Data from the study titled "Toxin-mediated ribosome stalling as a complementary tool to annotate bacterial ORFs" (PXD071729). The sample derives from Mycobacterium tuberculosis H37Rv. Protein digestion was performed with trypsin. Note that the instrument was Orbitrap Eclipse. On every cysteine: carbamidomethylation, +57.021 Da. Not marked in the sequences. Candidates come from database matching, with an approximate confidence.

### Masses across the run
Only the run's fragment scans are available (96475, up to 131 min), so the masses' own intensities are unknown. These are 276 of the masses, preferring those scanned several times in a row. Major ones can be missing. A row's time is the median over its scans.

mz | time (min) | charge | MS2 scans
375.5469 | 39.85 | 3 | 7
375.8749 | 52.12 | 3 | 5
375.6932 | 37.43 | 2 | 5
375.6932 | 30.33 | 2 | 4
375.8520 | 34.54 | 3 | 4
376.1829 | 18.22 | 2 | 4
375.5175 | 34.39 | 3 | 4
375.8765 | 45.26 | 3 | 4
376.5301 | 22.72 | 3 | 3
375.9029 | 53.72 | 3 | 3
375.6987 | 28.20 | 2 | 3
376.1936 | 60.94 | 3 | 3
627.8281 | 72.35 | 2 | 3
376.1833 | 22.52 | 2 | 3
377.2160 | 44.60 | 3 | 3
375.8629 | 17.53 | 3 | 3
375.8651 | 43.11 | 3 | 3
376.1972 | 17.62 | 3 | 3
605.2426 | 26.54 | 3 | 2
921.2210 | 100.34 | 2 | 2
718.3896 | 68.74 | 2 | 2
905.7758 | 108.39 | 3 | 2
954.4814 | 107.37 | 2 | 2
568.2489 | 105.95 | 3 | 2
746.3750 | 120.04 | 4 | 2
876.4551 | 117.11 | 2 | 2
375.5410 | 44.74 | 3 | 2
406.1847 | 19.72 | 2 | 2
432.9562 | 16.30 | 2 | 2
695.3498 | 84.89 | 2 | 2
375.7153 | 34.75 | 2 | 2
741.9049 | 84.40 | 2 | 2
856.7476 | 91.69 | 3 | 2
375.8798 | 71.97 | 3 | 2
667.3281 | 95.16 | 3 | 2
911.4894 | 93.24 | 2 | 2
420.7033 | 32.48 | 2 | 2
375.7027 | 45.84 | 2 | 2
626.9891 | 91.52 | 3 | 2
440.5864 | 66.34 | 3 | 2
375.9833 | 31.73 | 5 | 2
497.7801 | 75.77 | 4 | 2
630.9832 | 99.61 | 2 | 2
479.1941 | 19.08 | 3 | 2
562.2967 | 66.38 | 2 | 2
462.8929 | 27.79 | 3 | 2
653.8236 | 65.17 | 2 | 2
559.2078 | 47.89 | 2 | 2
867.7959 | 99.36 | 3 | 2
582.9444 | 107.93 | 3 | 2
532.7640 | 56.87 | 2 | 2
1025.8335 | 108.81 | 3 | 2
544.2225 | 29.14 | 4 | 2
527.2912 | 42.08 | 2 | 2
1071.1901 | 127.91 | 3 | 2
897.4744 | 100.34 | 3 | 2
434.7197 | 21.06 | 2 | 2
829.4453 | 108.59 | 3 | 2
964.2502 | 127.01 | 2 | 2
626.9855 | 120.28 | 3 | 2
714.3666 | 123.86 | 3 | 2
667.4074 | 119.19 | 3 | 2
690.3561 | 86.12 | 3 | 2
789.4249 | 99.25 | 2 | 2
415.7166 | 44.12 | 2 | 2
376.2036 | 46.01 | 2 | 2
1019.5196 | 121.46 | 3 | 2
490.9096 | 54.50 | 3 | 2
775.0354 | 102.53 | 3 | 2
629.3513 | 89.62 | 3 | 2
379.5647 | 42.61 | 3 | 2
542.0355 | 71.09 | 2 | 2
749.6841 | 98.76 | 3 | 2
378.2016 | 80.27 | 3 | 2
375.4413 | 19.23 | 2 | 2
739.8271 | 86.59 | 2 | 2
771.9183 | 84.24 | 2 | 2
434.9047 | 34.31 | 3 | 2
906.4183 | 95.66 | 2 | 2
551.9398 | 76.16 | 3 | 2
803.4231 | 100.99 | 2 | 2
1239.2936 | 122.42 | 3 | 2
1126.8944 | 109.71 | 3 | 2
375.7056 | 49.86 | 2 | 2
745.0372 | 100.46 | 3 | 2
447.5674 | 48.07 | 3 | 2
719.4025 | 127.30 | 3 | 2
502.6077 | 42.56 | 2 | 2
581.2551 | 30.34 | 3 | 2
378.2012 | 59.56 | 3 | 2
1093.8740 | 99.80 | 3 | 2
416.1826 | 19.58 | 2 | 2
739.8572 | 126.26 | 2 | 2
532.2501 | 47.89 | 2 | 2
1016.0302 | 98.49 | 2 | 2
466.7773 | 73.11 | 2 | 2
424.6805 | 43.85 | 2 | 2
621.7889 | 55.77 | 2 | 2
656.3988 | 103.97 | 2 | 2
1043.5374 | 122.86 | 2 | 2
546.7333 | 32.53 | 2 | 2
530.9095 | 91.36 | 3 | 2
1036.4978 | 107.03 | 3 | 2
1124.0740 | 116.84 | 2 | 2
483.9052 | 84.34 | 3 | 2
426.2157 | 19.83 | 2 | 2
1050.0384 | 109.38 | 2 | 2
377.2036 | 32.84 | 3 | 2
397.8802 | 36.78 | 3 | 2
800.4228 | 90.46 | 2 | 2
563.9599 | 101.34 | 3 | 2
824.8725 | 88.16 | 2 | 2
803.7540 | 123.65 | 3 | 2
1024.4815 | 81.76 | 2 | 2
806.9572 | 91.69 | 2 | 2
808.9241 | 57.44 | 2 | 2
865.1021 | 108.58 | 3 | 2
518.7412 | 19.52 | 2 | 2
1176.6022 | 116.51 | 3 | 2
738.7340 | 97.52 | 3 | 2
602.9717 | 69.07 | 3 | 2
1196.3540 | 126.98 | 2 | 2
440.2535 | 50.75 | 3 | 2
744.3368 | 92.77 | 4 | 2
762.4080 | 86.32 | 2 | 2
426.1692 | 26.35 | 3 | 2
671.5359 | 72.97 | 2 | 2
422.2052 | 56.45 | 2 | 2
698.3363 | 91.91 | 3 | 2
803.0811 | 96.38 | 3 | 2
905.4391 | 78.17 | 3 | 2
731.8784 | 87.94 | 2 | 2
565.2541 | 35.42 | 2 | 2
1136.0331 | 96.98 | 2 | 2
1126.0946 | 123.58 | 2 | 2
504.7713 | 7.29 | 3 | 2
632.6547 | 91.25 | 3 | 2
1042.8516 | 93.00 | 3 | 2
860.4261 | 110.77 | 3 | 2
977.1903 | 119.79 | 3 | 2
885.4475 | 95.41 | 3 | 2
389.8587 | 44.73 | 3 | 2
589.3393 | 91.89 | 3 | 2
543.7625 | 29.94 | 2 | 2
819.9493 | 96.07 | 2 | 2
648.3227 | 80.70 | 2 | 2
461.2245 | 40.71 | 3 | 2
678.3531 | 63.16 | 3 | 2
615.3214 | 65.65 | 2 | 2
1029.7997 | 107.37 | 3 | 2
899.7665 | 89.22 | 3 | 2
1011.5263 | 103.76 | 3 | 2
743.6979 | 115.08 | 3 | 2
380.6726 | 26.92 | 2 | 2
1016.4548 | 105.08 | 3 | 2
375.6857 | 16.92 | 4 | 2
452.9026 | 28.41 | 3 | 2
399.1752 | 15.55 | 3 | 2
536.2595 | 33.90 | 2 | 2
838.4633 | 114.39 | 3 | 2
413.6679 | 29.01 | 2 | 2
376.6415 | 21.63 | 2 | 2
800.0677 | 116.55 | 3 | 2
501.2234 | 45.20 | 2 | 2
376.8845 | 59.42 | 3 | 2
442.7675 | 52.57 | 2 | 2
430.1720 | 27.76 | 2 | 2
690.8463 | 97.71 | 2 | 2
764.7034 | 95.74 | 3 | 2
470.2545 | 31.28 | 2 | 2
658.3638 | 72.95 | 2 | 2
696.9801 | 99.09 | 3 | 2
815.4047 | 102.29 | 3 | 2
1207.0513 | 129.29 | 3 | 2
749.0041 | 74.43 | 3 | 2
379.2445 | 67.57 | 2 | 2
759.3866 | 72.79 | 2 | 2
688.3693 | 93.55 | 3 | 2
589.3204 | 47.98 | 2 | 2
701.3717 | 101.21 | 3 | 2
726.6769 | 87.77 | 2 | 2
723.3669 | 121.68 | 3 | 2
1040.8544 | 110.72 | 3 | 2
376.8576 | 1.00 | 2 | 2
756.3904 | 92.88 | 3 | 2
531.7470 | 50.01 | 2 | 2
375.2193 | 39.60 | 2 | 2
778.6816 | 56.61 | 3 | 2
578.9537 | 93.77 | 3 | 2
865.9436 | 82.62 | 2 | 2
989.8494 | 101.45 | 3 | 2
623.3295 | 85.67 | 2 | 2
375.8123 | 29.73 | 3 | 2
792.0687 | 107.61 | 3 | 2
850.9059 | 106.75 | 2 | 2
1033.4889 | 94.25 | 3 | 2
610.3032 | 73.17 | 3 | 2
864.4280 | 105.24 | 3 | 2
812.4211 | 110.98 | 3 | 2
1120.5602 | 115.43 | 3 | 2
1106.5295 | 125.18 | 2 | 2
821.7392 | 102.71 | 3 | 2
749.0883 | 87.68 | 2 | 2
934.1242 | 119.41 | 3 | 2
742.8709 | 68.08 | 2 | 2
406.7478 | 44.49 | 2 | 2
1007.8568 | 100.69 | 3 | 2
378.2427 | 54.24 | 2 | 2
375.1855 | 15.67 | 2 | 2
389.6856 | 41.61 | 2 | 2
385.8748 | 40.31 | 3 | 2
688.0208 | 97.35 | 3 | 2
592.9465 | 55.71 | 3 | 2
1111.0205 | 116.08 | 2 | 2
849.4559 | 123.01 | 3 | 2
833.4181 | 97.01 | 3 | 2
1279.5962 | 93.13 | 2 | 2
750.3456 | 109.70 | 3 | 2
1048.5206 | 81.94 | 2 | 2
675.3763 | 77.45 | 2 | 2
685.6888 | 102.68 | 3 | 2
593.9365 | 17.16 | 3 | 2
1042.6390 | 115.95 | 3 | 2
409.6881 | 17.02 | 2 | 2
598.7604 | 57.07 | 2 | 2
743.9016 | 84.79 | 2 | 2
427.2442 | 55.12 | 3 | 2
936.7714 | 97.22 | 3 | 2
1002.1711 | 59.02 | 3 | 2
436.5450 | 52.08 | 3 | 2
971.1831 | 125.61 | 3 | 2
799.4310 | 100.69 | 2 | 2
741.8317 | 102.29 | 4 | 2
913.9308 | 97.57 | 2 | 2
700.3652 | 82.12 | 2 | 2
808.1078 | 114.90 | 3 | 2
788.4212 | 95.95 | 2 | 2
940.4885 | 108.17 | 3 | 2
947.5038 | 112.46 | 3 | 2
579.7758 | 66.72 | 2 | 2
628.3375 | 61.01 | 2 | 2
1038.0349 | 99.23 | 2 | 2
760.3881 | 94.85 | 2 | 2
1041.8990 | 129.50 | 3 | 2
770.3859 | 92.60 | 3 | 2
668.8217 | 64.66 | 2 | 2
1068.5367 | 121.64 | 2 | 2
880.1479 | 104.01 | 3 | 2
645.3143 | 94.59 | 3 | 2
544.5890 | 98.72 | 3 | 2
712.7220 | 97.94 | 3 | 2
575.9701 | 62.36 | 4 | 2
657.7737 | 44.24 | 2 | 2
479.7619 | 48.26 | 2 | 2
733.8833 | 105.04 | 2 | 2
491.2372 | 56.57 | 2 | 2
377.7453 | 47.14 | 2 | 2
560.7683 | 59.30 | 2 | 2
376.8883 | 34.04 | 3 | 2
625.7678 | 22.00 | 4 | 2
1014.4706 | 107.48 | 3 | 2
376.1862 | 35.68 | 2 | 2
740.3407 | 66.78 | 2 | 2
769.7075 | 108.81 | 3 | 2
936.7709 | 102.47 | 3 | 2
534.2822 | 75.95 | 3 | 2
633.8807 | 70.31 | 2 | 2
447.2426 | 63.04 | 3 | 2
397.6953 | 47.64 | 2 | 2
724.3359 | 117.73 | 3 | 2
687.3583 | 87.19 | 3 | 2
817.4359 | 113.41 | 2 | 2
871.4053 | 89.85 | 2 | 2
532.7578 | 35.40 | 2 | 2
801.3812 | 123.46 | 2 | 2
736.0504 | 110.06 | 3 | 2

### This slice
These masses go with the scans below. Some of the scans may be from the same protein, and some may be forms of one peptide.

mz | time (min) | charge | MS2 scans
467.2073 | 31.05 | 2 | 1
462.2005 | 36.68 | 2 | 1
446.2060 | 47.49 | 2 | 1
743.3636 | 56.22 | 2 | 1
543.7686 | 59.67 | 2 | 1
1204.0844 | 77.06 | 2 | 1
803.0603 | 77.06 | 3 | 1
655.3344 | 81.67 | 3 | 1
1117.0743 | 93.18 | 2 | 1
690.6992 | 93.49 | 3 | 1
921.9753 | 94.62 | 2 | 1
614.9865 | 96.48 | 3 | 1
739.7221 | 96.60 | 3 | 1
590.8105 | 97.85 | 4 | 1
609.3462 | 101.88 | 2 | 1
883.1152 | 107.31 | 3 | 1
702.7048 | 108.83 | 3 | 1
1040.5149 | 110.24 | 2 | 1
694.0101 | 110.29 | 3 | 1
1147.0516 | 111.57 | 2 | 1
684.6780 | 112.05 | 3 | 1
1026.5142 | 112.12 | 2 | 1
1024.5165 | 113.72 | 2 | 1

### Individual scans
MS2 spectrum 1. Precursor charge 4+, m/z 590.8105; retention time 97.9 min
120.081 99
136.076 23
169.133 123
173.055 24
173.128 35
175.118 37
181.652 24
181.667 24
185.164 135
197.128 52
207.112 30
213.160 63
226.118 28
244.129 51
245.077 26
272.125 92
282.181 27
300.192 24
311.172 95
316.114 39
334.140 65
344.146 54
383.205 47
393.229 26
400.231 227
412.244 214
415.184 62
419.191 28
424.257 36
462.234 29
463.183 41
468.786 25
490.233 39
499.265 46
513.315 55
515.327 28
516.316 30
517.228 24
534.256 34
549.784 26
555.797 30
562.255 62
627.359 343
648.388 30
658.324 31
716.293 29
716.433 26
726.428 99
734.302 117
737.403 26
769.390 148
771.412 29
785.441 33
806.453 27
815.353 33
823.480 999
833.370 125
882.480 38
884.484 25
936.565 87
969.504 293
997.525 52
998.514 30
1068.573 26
Interpretation: FSAADKPVIFWTPDHGAFVVR
Chance of being right: 90%
Ion assignments: 120.08 = immonium F; 175.12 = y1; 207.11 = a2; 393.23 = y7 2+; 499.27 = y9 2+; 549.78 = y10 2+; 648.39 = y6; 785.44 = y7; 997.53 = y9
Likely interfering peptide: DGVFADEVIPVNIPQR, charge 3, m/z 590.31; its peaks: 173.06 = b2; 272.13 = b3; 400.23 = y3; 419.19 = b4; 490.23 = b5; 513.32 = y4; 627.36 = y5; 726.43 = y6; 734.30 = b7; 823.48 = y7; 833.37 = b8; 936.57 = y8

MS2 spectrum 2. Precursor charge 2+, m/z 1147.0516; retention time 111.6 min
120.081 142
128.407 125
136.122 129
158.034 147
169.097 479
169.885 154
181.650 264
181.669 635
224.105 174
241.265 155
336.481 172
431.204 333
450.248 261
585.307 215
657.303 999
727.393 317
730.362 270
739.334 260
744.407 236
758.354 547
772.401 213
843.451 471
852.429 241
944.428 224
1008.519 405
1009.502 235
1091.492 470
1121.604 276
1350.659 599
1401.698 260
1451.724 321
Interpretation: VSTFSAADNPVIFWTPEHGAF
Chance of being right: 90%
Ion assignments: 120.08 = immonium F; 169.10 = b2-H2O; 431.20 = y4; 657.30 = y6; 744.41 = internal PVIFWT; 758.35 = y7; 944.43 = y8; 1091.49 = y9

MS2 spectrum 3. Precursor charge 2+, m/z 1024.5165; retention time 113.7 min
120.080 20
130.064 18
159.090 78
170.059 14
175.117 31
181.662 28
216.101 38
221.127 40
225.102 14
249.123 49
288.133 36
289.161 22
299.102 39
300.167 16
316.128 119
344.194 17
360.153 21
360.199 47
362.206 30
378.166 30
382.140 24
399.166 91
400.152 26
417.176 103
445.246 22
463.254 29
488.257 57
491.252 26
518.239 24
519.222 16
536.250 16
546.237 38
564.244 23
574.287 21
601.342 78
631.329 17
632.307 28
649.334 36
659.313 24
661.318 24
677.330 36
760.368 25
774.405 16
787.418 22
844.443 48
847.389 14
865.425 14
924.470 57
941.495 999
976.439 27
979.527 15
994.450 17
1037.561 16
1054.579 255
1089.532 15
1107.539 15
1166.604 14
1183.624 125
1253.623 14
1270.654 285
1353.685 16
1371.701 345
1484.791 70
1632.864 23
Interpretation: WETFLTSELPGWLQANR
Chance of being right: 99%
Ion assignments: 120.08 = immonium F; 159.09 = immonium W; 175.12 = y1; 221.13 = internal TF-CO; 249.12 = internal TF; 288.13 = a2; 289.16 = y2; 316.13 = b2; 344.19 = internal TFL-H2O; 360.15 = internal ETF-H2O; 360.20 = y3; 362.21 = internal TFL; 378.17 = internal ETF; 399.17 = b3-H2O; 417.18 = b3; 463.25 = internal TFLT; 488.26 = y4; 491.25 = internal ETFL; 536.25 = a4; 546.24 = b4-H2O; 564.24 = b4; 601.34 = y5; 649.33 = a5; 659.31 = b5-H2O; 677.33 = b5; 760.37 = b6-H2O; 787.42 = y6; 844.44 = y7; 847.39 = b7-H2O; 924.47 = y8-NH3; 941.50 = y8; 976.44 = b8-H2O; 994.45 = b8; 1037.56 = y9-NH3; 1054.58 = y9; 1089.53 = b9-H2O; 1107.54 = b9; 1166.60 = y10-NH3; 1183.62 = y10; 1253.62 = y11-NH3; 1270.65 = y11; 1353.69 = y12-H2O; 1371.70 = y12; 1484.79 = y13

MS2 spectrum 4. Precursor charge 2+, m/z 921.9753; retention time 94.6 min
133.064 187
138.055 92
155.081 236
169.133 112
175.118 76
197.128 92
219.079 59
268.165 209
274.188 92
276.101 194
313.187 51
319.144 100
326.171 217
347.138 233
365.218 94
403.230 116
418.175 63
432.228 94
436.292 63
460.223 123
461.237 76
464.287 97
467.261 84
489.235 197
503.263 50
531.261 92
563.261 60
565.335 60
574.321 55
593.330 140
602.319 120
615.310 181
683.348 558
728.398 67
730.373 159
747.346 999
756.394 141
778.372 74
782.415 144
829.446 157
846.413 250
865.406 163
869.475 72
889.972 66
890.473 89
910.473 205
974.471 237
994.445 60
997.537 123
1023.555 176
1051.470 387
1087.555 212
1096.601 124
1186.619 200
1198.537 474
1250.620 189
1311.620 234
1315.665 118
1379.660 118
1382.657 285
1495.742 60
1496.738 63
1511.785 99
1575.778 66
Interpretation: PGLPVEYLQVPSPSM[+15.9949]GR
Chance of being right: 99%
Ion assignments: 155.08 = b2; 175.12 = y1; 268.17 = b3; 326.17 = internal PVE; 365.22 = b4; 436.29 = a5; 464.29 = b5; 489.24 = internal PVEY; 563.26 = y5; 565.34 = a6; 593.33 = b6; 602.32 = internal PVEYL; 683.35 = y7-CH4SO; 728.40 = a7; 730.37 = internal PVEYLQ; 747.35 = y7; 756.39 = b7; 782.42 = y8-CH4SO; 846.41 = y8; 869.48 = b8; 889.97 = parent-CH4SO 2+; 890.47 = parent-CH4SO 2+ iso1; 910.47 = y9-CH4SO; 974.47 = y9; 997.54 = b9; 1023.56 = y10-CH4SO; 1087.56 = y10; 1096.60 = b10; 1186.62 = y11-CH4SO; 1250.62 = y11; 1315.67 = y12-CH4SO; 1379.66 = y12; 1511.79 = y14-CH4SO; 1575.78 = y14

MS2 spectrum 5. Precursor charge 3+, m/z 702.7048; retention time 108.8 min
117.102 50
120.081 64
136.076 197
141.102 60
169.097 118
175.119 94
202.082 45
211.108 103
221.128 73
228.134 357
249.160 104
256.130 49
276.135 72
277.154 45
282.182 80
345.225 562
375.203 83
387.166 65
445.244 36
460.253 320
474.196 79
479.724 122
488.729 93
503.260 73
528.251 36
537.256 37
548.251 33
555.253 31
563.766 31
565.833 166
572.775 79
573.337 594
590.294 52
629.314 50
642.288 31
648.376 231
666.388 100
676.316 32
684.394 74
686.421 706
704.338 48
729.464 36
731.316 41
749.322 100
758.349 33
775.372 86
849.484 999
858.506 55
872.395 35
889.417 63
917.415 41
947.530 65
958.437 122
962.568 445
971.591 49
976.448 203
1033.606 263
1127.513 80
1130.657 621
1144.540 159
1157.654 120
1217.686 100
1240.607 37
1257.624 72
Interpretation: VQFQSGGANSPALYLLDGLR
Chance of being right: 99%
Ion assignments: 120.08 = immonium F; 136.08 = immonium Y; 141.10 = internal PA-CO; 169.10 = internal PA; 175.12 = y1; 202.08 = internal NS; 211.11 = b2-NH3; 228.13 = b2; 249.16 = internal LY-CO; 256.13 = internal SPA; 276.14 = internal QF; 277.15 = internal LY; 282.18 = internal PAL; 345.23 = y3; 375.20 = b3; 445.24 = internal PALY; 460.25 = y4; 503.26 = b4; 565.83 = y10 2+; 573.34 = y5; 590.29 = b5; 686.42 = y6; 704.34 = b7; 758.35 = b8-NH3; 775.37 = b8; 849.48 = y7; 872.40 = b9-NH3; 889.42 = b9; 958.44 = b10-H2O; 962.57 = y8; 976.45 = b10; 1033.61 = y9; 1127.51 = b12-NH3; 1130.66 = y10; 1144.54 = b12; 1217.69 = y11; 1240.61 = b13-NH3; 1257.62 = b13
Likely interfering peptide: TFGELEQLLLSR, charge 2, m/z 703.39; its peaks: 729.46 = y6; 858.51 = y7; 971.59 = y8; 1157.65 = y10

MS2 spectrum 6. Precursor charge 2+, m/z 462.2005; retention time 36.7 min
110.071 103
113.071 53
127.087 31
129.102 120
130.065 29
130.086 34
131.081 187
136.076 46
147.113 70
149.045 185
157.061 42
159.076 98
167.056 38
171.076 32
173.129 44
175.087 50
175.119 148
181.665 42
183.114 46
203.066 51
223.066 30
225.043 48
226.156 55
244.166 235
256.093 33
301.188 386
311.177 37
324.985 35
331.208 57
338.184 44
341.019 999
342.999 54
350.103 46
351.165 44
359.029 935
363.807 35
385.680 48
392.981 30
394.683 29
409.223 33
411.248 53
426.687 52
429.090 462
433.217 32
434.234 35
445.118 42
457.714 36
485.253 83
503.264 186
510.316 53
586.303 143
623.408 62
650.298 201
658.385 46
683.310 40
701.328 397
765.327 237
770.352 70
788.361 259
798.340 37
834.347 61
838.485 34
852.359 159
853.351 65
Interpretation: ASDM[+15.9949]W[+15.9949]GPK
Chance of being right: 90%
Ion assignments: 129.10 = y1-H2O; 130.09 = y1-NH3; 131.08 = a2; 147.11 = y1; 159.08 = b2; 226.16 = y2-H2O; 244.17 = y2; 256.09 = b3-H2O; 301.19 = y3; 350.10 = internal SDM[+15.9949]; 394.68 = y7-CH4SO 2+; 426.69 = y7 2+; 485.25 = y4-H2O; 503.26 = y4; 586.30 = y5-CH4SO; 650.30 = y5; 701.33 = y6-CH4SO; 765.33 = y6; 788.36 = y7-CH4SO; 834.35 = y7-H2O; 852.36 = y7

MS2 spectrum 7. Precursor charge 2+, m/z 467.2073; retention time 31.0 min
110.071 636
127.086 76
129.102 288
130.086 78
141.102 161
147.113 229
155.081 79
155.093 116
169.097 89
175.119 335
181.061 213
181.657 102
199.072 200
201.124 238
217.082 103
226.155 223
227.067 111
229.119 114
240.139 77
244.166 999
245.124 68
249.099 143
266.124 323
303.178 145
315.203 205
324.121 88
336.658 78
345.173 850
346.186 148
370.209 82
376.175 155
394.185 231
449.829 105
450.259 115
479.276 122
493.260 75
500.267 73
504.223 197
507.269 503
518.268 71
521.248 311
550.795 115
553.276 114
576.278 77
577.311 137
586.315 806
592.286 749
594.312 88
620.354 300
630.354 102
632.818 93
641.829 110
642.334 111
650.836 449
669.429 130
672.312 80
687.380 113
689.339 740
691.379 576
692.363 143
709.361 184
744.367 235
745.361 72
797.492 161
Interpretation: EDPAW[+31.9898]QR
Chance of being right: 90%
Ion assignments: 175.12 = y1; 217.08 = a2; 227.07 = b2-H2O; 303.18 = y2; 324.12 = b3-H2O; 336.66 = y5-NH3 2+; 345.17 = y5 2+; 504.22 = y3-NH3; 521.25 = y3; 592.29 = y4; 672.31 = y5-NH3; 689.34 = y5

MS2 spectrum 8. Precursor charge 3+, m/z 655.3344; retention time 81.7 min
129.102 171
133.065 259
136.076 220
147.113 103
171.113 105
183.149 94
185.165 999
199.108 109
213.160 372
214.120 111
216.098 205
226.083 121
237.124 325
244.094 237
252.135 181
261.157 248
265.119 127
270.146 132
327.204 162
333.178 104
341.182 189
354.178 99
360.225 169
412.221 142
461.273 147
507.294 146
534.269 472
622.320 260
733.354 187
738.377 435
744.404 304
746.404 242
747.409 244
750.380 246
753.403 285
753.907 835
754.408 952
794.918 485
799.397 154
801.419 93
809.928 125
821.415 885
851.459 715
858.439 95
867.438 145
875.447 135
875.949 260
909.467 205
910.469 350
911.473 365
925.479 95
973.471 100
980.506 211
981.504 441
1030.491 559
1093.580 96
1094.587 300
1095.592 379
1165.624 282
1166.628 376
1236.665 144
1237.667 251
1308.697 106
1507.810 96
Interpretation: KGGQYPIGGDGIAQDFVGGK
Chance of being right: 99%
Ion assignments: 129.10 = y1-H2O; 136.08 = immonium Y; 147.11 = y1; 214.12 = internal VGG; 261.16 = y3; 354.18 = b4-NH3; 360.23 = y4; 507.29 = y5; 534.27 = b5; 622.32 = y6; 733.35 = y7-NH3; 744.40 = b7; 750.38 = y7; 801.42 = b8; 821.42 = y8; 858.44 = b9; 973.47 = b10; 1030.49 = b11
Likely interfering peptide: IVNEPTAAALAYGLDKGEK, charge 3, m/z 654.02; its peaks: 213.16 = b2; 327.20 = b3; 333.18 = y3; 461.27 = y4; 746.40 = y7; 909.47 = y8; 980.51 = y9

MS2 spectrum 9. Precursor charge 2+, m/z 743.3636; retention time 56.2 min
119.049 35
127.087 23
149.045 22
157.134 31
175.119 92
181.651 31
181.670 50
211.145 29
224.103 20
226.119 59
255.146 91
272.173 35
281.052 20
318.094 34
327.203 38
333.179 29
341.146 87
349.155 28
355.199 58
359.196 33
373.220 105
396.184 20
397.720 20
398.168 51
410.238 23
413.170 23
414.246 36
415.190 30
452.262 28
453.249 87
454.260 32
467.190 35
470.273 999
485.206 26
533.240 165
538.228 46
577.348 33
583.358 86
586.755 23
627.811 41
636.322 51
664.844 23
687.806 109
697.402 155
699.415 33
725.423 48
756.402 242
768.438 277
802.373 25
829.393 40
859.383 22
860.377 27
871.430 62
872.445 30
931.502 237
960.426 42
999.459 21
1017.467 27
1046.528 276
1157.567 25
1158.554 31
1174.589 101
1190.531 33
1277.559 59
Interpretation: ALDDSIDPSSAPAAR
Chance of being right: 90%
Ion assignments: 157.13 = a2; 175.12 = y1; 414.25 = y4; 415.19 = b4; 756.40 = y8; 871.43 = y9
Likely interfering peptide: ASGPQDYANIPPTR, charge 2, m/z 743.87; its peaks: 373.22 = y3; 470.27 = y4; 583.36 = y5; 697.40 = y6; 768.44 = y7; 931.50 = y8; 1017.47 = b10; 1046.53 = y9; 1174.59 = y10

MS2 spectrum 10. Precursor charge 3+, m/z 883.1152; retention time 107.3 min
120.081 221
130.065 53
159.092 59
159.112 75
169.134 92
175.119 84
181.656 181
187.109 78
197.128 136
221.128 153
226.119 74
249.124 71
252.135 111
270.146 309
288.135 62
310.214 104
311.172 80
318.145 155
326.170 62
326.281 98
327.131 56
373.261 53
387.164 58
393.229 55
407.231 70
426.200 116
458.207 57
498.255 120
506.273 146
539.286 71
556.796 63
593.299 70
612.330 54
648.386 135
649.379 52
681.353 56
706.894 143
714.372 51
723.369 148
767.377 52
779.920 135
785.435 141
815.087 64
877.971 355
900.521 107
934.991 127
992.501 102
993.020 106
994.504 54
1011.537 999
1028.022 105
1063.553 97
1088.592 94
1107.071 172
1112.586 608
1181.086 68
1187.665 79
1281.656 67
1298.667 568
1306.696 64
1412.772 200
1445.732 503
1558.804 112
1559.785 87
Compared with scan 2, this peptide measures about 354.24 Da heavier. Shifted by that mass: that scan's y4 to 785.44 (y7 here), y6 to 1011.54 (y9 here), y7 to 1112.59 (y10 here), y8 to 1298.67 (y11 here), y9 to 1445.73 (y12 here).
Interpretation: VSTFSAADNPVIFWTPEHGAFVVR
Chance of being right: 99%
Ion assignments: 120.08 = immonium F; 159.09 = immonium W; 159.11 = a2; 169.13 = internal PV-CO; 175.12 = y1; 187.11 = b2; 197.13 = internal PV; 221.13 = internal TF-CO; 249.12 = internal TF; 270.15 = b3-H2O; 288.14 = internal WT; 310.21 = internal PVI; 311.17 = internal NPV; 327.13 = internal DNP; 373.26 = y3; 393.23 = y7 2+; 426.20 = internal DNPV; 506.27 = y9 2+; 556.80 = y10 2+; 593.30 = b6; 648.39 = y6; 714.37 = y12-H2O 2+; 723.37 = y12 2+; 779.92 = y13 2+; 785.44 = y7; 877.97 = y15 2+; 934.99 = y16 2+; 992.50 = y17 2+; 994.50 = y9-NH3; 1011.54 = y9; 1028.02 = y18 2+; 1063.55 = y19 2+; 1107.07 = y20 2+; 1112.59 = y10; 1281.66 = y11-NH3; 1298.67 = y11; 1445.73 = y12; 1558.80 = y13

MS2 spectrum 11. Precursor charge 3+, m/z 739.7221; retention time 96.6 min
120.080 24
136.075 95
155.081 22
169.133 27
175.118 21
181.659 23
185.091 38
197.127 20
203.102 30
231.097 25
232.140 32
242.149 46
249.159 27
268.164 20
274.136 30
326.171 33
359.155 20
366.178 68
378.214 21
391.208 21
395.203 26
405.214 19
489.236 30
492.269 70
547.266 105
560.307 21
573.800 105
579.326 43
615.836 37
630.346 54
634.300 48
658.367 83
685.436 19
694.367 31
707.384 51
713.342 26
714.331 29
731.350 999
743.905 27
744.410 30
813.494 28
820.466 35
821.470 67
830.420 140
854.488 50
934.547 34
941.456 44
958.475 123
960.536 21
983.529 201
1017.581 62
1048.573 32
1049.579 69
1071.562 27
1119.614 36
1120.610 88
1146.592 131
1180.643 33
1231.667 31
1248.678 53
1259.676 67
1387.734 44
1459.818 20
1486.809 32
Interpretation: FSRPGLPVEYLQVPSPSMGR
Chance of being right: 99%
Ion assignments: 120.08 = immonium F; 136.08 = immonium Y; 155.08 = internal PG; 169.13 = internal PV-CO; 175.12 = y1; 185.09 = internal PS; 197.13 = internal PV; 232.14 = y2; 242.15 = internal LQ; 268.16 = internal PGL; 274.14 = y5 2+; 326.17 = internal PVE; 366.18 = y7 2+; 378.21 = b7 2+; 391.21 = b3; 405.21 = internal YLQ; 489.24 = internal PVEY; 492.27 = b9 2+; 547.27 = y5; 573.80 = b10 2+; 630.35 = b11 2+; 634.30 = y6; 658.37 = b6; 694.37 = b12 2+; 713.34 = y7-H2O; 731.35 = y7; 743.91 = b13 2+; 744.41 = b13 2+ iso1; 830.42 = y8; 854.49 = b8; 941.46 = y9-NH3; 958.48 = y9; 983.53 = b9; 1071.56 = y10; 1146.59 = b10; 1259.68 = b11; 1387.73 = b12; 1486.81 = b13
Likely interfering peptide: LGEYGFQNALIVR, charge 2, m/z 740.40; its peaks: 685.44 = y6; 813.49 = y7; 1017.58 = y9; 1180.64 = y10

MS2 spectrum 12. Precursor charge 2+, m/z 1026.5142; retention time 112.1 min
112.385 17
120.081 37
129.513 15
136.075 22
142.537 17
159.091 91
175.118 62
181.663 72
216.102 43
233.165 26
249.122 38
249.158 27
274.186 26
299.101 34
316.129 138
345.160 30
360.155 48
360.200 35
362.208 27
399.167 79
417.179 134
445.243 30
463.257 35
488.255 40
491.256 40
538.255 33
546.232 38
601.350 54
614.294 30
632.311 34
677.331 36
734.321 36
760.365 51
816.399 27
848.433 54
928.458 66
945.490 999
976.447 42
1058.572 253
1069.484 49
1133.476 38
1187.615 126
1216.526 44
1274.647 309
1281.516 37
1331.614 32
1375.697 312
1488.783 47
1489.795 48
Compared with scan 3, this peptide measures about 4.00 Da heavier. The peaks in common include scan 3's b2, b3, b5, y1, y3, y4 and y5. Moved by the same mass: scan 3's y7 to 848.43, y8 to 945.49, y9 to 1058.57, y10 to 1187.62, y11 to 1274.65.
Interpretation: WETFLTSELPGW[+3.9949]LQANR
Chance of being right: 85%
Ion assignments: 120.08 = immonium F; 159.09 = immonium W; 175.12 = y1; 249.12 = internal TF; 316.13 = b2; 360.20 = y3; 362.21 = internal TFL; 399.17 = b3-H2O; 417.18 = b3; 463.26 = internal TFLT; 488.26 = y4; 546.23 = b4-H2O; 601.35 = y5; 677.33 = b5; 760.37 = b6-H2O; 848.43 = y7; 928.46 = y8-NH3; 945.49 = y8; 976.45 = b8-H2O; 1058.57 = y9; 1187.62 = y10; 1274.65 = y11; 1375.70 = y12; 1488.78 = y13; 1489.80 = y13 iso1

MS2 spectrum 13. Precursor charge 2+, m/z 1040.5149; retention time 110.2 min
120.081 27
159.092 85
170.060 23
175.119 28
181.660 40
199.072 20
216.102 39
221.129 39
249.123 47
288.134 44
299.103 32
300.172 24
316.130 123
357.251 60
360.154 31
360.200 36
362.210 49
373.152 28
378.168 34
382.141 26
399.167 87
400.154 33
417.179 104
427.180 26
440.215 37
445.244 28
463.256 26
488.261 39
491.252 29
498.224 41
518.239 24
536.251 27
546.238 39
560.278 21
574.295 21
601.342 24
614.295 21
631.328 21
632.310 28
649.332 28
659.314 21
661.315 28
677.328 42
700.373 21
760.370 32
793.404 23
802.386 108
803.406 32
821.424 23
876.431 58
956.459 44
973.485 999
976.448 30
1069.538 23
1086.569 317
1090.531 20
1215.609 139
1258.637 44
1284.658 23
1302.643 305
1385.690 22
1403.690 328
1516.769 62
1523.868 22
Relative to scan 3, the neutral mass is about 32.00 Da heavier. The peaks in common include scan 3's b2, b3, b5, y1, y3, y4 and y5. Shifted by that mass: scan 3's y7 to 876.43, y8 to 973.49, y9 to 1086.57, y10 to 1215.61, y11 to 1302.64.
Interpretation: WETFLTSELPGW[+31.9898]LQANR
Chance of being right: 90%
Ion assignments: 120.08 = immonium F; 159.09 = immonium W; 175.12 = y1; 221.13 = internal TF-CO; 249.12 = internal TF; 288.13 = a2; 316.13 = b2; 360.15 = internal ETF-H2O; 360.20 = y3; 362.21 = internal TFL; 373.15 = internal PGW[+31.9898]; 378.17 = internal ETF; 399.17 = b3-H2O; 417.18 = b3; 463.26 = internal TFLT; 488.26 = y4; 491.25 = internal ETFL; 546.24 = b4-H2O; 601.34 = y5; 614.30 = internal PGW[+31.9898]LQ; 649.33 = a5; 659.31 = b5-H2O; 677.33 = b5; 760.37 = b6-H2O; 802.39 = y6-NH3; 876.43 = y7; 956.46 = y8-NH3; 973.49 = y8; 976.45 = b8-H2O; 1069.54 = y9-NH3; 1086.57 = y9; 1215.61 = y10; 1302.64 = y11; 1385.69 = y12-H2O; 1403.69 = y12; 1516.77 = y13

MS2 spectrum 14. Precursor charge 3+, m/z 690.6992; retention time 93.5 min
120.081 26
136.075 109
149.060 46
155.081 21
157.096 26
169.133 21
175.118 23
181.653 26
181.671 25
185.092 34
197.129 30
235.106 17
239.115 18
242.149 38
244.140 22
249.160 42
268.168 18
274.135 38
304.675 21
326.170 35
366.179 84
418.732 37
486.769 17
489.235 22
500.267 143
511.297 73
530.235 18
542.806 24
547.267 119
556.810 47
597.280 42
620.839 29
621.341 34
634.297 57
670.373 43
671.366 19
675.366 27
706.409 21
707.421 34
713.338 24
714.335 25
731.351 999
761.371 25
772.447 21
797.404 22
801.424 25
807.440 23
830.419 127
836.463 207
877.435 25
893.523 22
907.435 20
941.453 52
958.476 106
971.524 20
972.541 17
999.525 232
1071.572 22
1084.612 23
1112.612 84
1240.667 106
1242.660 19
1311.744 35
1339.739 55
Relative to scan 11, the neutral mass is about 147.07 Da lighter. Recurring here: that scan's y5, y5 2+, y6, y7, y7 2+, y8, y9 and y10. Moved by the same mass, divided by the ion's charge: that scan's b3 to 244.14 (b2 here), b6 to 511.30 (b5 here), b7 2+ to 304.68 (b6 2+ here), b8 to 707.42 (b7 here), b9 to 836.46 (b8 here).
Interpretation: SRPGLPVEYLQVPSPSMGR
Chance of being right: 99%
Ion assignments: 136.08 = immonium Y; 155.08 = internal PG; 157.10 = internal PS-CO; 169.13 = internal PV-CO; 175.12 = y1; 185.09 = internal PS; 197.13 = internal PV; 242.15 = internal LQ; 244.14 = b2; 268.17 = internal PGL; 274.14 = y5 2+; 304.68 = b6 2+; 326.17 = internal PVE; 366.18 = y7 2+; 418.73 = b8 2+; 489.24 = internal PVEY; 500.27 = b9 2+; 511.30 = b5; 530.24 = y5-NH3; 547.27 = y5; 556.81 = b10 2+; 620.84 = b11 2+; 621.34 = b11 2+ iso1; 634.30 = y6; 670.37 = b12 2+; 707.42 = b7; 713.34 = y7-H2O; 731.35 = y7; 830.42 = y8; 836.46 = b8; 941.45 = y9-NH3; 958.48 = y9; 999.53 = b9; 1071.57 = y10; 1084.61 = a10; 1112.61 = b10; 1240.67 = b11; 1311.74 = a12; 1339.74 = b12

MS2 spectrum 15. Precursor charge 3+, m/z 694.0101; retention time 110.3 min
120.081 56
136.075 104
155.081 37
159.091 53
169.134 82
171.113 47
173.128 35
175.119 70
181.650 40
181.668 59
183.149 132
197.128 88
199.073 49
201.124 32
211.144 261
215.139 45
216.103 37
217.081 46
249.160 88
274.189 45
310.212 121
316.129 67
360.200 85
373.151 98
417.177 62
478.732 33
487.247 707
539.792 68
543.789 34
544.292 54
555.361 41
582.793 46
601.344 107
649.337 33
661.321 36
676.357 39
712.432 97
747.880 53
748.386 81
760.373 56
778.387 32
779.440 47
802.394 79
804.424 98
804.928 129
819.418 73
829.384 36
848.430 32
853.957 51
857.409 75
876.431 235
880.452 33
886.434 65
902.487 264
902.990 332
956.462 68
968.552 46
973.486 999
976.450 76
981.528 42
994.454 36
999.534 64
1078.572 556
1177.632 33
Same neutral mass as scan 13, in a different charge state and at about the same time. The peaks in common include scan 13's b2, b3, y1, y3, y5, y7 and y8.
Interpretation: WETFLTSELPGW[+31.9898]LQANR
Chance of being right: 90%
Ion assignments: 120.08 = immonium F; 155.08 = internal PG; 159.09 = immonium W; 175.12 = y1; 183.15 = internal LP-CO; 197.13 = internal LT-H2O; 199.07 = internal SE-H2O; 211.14 = internal LP; 215.14 = internal LT; 217.08 = internal SE; 316.13 = b2; 360.20 = y3; 373.15 = internal PGW[+31.9898]; 417.18 = b3; 478.73 = y8-NH3 2+; 487.25 = y8 2+; 543.79 = y9 2+; 601.34 = y5; 760.37 = b6-H2O; 778.39 = b6; 802.39 = y6-NH3; 819.42 = y6; 876.43 = y7; 956.46 = y8-NH3; 973.49 = y8; 976.45 = b8-H2O; 994.45 = b8

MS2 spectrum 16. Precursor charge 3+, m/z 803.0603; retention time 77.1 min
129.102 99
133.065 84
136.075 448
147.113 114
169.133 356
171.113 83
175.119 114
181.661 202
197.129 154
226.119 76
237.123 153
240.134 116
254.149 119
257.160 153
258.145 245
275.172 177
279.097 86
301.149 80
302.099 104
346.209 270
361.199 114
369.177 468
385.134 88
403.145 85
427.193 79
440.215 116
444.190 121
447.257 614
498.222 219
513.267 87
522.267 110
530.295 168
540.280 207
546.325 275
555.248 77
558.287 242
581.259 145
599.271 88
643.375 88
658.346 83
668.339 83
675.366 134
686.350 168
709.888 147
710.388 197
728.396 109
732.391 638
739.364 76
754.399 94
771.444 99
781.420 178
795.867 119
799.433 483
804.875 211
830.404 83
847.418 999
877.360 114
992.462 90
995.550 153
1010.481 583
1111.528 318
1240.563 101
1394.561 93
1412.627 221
Interpretation: LGSSGGVLGAPVGDETYDGEVTAQK
Chance of being right: 99%
Ion assignments: 129.10 = y1-H2O; 136.08 = immonium Y; 147.11 = y1; 169.13 = internal PV-CO; 171.11 = b2; 197.13 = internal PV; 226.12 = internal GAP; 240.13 = b3-H2O; 254.15 = internal PVG; 257.16 = y2-H2O; 258.15 = b3; 275.17 = y2; 279.10 = internal YD; 301.15 = internal TAQ; 302.10 = internal GDE; 346.21 = y3; 369.18 = internal PVGD; 403.15 = internal GDET; 447.26 = y4; 498.22 = internal PVGDE; 530.30 = a7; 540.28 = b7-H2O; 546.33 = y5; 558.29 = b7; 599.27 = internal PVGDET; 658.35 = y6-NH3; 675.37 = y6; 710.39 = b9-H2O; 728.40 = b9; 732.39 = y7; 781.42 = b10-H2O; 795.87 = y15-H2O 2+; 799.43 = b10; 804.88 = y15 2+; 847.42 = y8; 992.46 = y9-H2O; 995.55 = b12; 1010.48 = y9; 1111.53 = y10; 1240.56 = y11; 1412.63 = y13

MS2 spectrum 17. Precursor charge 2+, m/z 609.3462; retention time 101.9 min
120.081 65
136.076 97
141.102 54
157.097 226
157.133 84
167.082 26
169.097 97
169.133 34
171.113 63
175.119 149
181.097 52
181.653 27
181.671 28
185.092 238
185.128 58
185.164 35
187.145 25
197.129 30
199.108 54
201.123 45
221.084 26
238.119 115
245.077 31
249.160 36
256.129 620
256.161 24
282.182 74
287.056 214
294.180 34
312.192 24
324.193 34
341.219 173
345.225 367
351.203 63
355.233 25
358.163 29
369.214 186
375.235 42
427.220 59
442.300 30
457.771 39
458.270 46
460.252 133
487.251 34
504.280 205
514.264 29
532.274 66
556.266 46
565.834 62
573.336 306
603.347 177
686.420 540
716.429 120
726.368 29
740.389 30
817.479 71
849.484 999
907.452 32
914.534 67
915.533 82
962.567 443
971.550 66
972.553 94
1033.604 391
Compared with scan 5, the neutral mass is about 888.41 Da lighter. Shared peaks include that scan's y3, y4, y5, y6, y7, y8, y9 and y10 2+. Shifted by that mass: that scan's b12 to 256.13 (b3 here), b13 to 369.21 (b4 here).
Interpretation: SPALYLLDGLR
Chance of being right: 99%
Ion assignments: 136.08 = immonium Y; 141.10 = internal PA-CO; 157.10 = a2; 157.13 = internal AL-CO; 167.08 = b2-H2O; 169.10 = internal PA; 171.11 = internal GL; 175.12 = y1; 185.09 = b2; 185.13 = internal AL; 238.12 = b3-H2O; 256.13 = b3; 282.18 = internal PAL; 341.22 = a4; 345.23 = y3; 351.20 = b4-H2O; 369.21 = b4; 460.25 = y4; 504.28 = a5; 514.26 = b5-H2O; 532.27 = b5; 565.83 = y10 2+; 573.34 = y5; 686.42 = y6; 849.48 = y7; 962.57 = y8; 1033.60 = y9

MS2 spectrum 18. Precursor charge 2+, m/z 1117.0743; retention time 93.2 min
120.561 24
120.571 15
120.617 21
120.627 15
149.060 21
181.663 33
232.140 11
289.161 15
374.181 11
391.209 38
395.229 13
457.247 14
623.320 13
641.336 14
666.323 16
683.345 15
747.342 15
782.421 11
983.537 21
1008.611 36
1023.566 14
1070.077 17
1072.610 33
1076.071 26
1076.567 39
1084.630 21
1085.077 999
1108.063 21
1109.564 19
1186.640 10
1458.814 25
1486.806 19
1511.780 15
Against scan 11, the neutral mass is about 15.99 Da heavier. The peaks in common include that scan's b3, b9, b13 and y2. Shifted by that mass: scan 11's y7 to 747.34.
Interpretation: FSRPGLPVEYLQVPSPSM[+15.9949]GR
Chance of being right: 60%
Ion assignments: 232.14 = y2; 374.18 = b3-NH3; 391.21 = b3; 641.34 = b6-NH3; 683.35 = y7-CH4SO; 747.34 = y7; 782.42 = y8-CH4SO; 983.54 = b9; 1085.08 = parent-CH4SO 2+; 1108.06 = parent-H2O 2+; 1458.81 = a13; 1486.81 = b13; 1511.78 = y14-CH4SO

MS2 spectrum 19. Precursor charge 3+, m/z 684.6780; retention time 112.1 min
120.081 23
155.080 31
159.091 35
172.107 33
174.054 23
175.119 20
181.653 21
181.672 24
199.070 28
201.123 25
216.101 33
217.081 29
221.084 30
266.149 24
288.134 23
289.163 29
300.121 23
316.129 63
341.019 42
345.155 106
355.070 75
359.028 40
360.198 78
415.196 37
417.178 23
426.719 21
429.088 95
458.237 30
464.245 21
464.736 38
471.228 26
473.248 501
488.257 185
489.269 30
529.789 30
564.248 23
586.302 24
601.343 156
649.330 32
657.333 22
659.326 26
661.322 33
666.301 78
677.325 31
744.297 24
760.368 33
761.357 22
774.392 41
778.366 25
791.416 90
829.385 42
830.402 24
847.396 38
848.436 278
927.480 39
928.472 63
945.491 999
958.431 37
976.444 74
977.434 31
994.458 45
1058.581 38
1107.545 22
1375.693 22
The same neutral mass as scan 12, at another charge and at about the same time. Recurring here: scan 12's y1, y3, y4, y5, y7, y8, y9 and y12.
Interpretation: WETFLTSELPGW[+3.9949]LQANR
Chance of being right: 90%
Ion assignments: 120.08 = immonium F; 155.08 = internal PG; 159.09 = immonium W; 175.12 = y1; 199.07 = internal SE-H2O; 217.08 = internal SE; 288.13 = a2; 289.16 = y2; 316.13 = b2; 345.16 = internal PGW[+3.9949]; 360.20 = y3; 417.18 = b3; 458.24 = internal LPGW[+3.9949]; 464.74 = y8-NH3 2+; 471.23 = y4-NH3; 473.25 = y8 2+; 488.26 = y4; 529.79 = y9 2+; 564.25 = b4; 586.30 = internal PGW[+3.9949]LQ; 601.34 = y5; 649.33 = a5; 657.33 = internal PGW[+3.9949]LQA; 659.33 = b5-H2O; 677.33 = b5; 760.37 = b6-H2O; 774.39 = y6-NH3; 778.37 = b6; 791.42 = y6; 847.40 = b7-H2O; 848.44 = y7; 928.47 = y8-NH3; 945.49 = y8; 976.44 = b8-H2O; 994.46 = b8; 1058.58 = y9; 1107.55 = b9; 1375.69 = y12

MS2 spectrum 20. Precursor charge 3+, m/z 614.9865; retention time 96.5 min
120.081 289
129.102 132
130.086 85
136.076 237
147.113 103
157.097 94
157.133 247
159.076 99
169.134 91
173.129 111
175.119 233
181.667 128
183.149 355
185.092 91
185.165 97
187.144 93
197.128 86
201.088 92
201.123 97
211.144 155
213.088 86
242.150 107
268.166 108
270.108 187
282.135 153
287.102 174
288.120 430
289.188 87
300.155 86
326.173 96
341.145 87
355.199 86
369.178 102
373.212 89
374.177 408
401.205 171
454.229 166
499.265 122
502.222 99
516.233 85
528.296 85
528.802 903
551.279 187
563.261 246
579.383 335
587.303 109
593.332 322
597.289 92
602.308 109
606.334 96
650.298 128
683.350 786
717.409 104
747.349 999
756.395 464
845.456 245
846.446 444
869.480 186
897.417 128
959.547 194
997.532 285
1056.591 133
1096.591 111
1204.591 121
The same neutral mass as scan 4, at another charge, but 2 min later. The peaks in common include that scan's b3, b6, b7, b8, b9, y1, y5 and y7.
Interpretation: PGLPVEYLQVPSPSM[+15.9949]GR
Chance of being right: 98%
Ion assignments: 136.08 = immonium Y; 175.12 = y1; 268.17 = b3; 282.14 = y5 2+; 326.17 = internal PVE; 369.18 = internal PSPS; 374.18 = y7 2+; 499.27 = y5-CH4SO; 563.26 = y5; 593.33 = b6; 650.30 = y6; 683.35 = y7-CH4SO; 747.35 = y7; 756.40 = b7; 869.48 = b8; 997.53 = b9

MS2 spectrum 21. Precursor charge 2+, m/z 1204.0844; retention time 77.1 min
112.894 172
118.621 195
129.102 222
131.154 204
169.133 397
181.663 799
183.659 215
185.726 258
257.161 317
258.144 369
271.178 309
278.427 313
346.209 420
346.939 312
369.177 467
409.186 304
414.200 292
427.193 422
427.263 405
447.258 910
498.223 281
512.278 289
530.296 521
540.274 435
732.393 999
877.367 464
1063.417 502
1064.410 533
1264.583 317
Same neutral mass as scan 16, in a different charge state and at about the same time. Shared peaks include scan 16's b3, y3, y4 and y7.
Interpretation: LGSSGGVLGAPVGDETYDGEVTAQK
Chance of being right: 60%
Ion assignments: 129.10 = y1-H2O; 257.16 = y2-H2O; 258.14 = b3; 346.21 = y3; 369.18 = internal PVGD; 447.26 = y4; 498.22 = internal PVGDE; 540.27 = b7-H2O; 732.39 = y7

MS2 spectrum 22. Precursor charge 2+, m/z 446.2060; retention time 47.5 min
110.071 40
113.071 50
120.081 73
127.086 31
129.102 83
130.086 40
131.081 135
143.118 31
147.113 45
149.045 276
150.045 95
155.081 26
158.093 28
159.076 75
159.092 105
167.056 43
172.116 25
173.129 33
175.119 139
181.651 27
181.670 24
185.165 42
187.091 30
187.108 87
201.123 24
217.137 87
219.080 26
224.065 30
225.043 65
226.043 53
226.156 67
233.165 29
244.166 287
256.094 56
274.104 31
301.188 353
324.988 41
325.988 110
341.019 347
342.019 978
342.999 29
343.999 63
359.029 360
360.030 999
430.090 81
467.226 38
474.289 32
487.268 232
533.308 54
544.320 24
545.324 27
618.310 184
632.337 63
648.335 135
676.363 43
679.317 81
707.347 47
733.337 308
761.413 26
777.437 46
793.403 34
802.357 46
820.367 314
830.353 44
Relative to scan 6, this peptide measures about 31.99 Da lighter. Recurring here: scan 6's b2, y1, y2 and y3. Shifted by that mass: that scan's y5 to 618.31, y6 to 733.34, y7 to 820.37.
Interpretation: ASDMWGPK
Chance of being right: 99%
Ion assignments: 129.10 = y1-H2O; 130.09 = y1-NH3; 131.08 = a2; 147.11 = y1; 159.08 = b2; 159.09 = immonium W; 226.16 = y2-H2O; 244.17 = y2; 256.09 = b3-H2O; 274.10 = b3; 301.19 = y3; 487.27 = y4; 618.31 = y5; 733.34 = y6; 802.36 = y7-H2O; 820.37 = y7

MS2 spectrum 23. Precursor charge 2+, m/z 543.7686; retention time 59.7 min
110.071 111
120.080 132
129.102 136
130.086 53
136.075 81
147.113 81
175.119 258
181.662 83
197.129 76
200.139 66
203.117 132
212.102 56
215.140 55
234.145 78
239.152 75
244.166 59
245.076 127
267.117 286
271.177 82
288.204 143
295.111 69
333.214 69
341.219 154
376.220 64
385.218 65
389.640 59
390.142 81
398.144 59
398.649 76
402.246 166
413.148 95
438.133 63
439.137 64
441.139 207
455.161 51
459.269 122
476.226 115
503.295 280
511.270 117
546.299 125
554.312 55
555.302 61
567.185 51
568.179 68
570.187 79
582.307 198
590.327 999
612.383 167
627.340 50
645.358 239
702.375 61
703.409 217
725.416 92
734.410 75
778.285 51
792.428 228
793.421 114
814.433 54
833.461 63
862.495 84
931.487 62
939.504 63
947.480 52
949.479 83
Interpretation: M[+15.9949]FFTPATGAK
Chance of being right: 99%
Ion assignments: 120.08 = immonium F; 129.10 = y1-H2O; 130.09 = y1-NH3; 147.11 = y1; 200.14 = y2-H2O; 267.12 = a2; 295.11 = b2; 376.22 = y4; 627.34 = y7-H2O; 645.36 = y7; 792.43 = y8; 939.50 = y9
Likely interfering peptide: M[+15.9949]LHLAPNTSSNIVSK, charge 3, m/z 543.29; its peaks: 234.15 = y2; 333.21 = y3; 511.27 = b4; 582.31 = b5; 734.41 = y7

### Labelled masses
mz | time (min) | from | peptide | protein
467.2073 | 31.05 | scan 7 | EDPAW[+31.9898]QR | fbpA
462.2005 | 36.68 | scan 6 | ASDM[+15.9949]W[+15.9949]GPK | fbpA
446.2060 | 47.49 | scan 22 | ASDMWGPK | fbpA
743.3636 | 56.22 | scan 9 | ALDDSIDPSSAPAAR | Uncharacterized protein (O06270)
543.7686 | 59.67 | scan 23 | M[+15.9949]FFTPATGAK | Possible conserved transmembrane alanine and glycine rich protein (I6XF52)
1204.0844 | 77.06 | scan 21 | LGSSGGVLGAPVGDETYDGEVTAQK (uncertain) | Possible conserved transmembrane alanine and glycine rich protein (I6XF52), if the peptide is right
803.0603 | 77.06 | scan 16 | LGSSGGVLGAPVGDETYDGEVTAQK | Possible conserved transmembrane alanine and glycine rich protein (I6XF52)
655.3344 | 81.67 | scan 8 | KGGQYPIGGDGIAQDFVGGK | Possible conserved transmembrane alanine and glycine rich protein (I6XF52)
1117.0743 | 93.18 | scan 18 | FSRPGLPVEYLQVPSPSM[+15.9949]GR (uncertain) | fbpA (or a close relative), if the peptide is right
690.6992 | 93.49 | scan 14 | SRPGLPVEYLQVPSPSMGR | fbpA (or a close relative)
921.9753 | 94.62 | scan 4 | PGLPVEYLQVPSPSM[+15.9949]GR | fbpA (or a close relative)
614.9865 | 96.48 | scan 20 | PGLPVEYLQVPSPSM[+15.9949]GR | fbpA (or a close relative)
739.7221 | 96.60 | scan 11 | FSRPGLPVEYLQVPSPSMGR | fbpA (or a close relative)
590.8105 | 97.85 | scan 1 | FSAADKPVIFWTPDHGAFVVR | Possible conserved transmembrane alanine and glycine rich protein (I6XF52)
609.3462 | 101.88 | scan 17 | SPALYLLDGLR | fbpA
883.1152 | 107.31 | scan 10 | VSTFSAADNPVIFWTPEHGAFVVR | Possible conserved transmembrane alanine and glycine rich protein (I6XF52)
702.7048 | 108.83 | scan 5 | VQFQSGGANSPALYLLDGLR | fbpA
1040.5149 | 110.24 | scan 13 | WETFLTSELPGW[+31.9898]LQANR | fbpA
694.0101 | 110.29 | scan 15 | WETFLTSELPGW[+31.9898]LQANR | fbpA
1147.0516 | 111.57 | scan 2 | VSTFSAADNPVIFWTPEHGAF | Possible conserved transmembrane alanine and glycine rich protein (I6XF52)
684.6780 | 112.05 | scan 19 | WETFLTSELPGW[+3.9949]LQANR | fbpA
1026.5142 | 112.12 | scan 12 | WETFLTSELPGW[+3.9949]LQANR | fbpA
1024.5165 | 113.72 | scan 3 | WETFLTSELPGWLQANR | fbpA

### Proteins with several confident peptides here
- Scans 1, 2, 8, 10, 16 and 23: 6 peptides of Possible conserved transmembrane alanine and glycine rich protein (Rv2721c, I6XF52). These scans cover residues 82-91, 130-153, 163-187, 244-263 and 315-335 of its 699 residues. Scan 21 may belong here too.
- Scans 3, 4, 5, 6, 7, 11, 12, 13, 14, 15, 17, 19, 20 and 22: 8 peptides of Diacylglycerol acyltransferase/mycolyltransferase Ag85A (fbpA, P9WQP3). These scans cover residues 44-63, 67-86, 140-156 and 219-233 of its 338 residues. 3 of the peptides could also come from a close relative. Scan 18 may belong here too.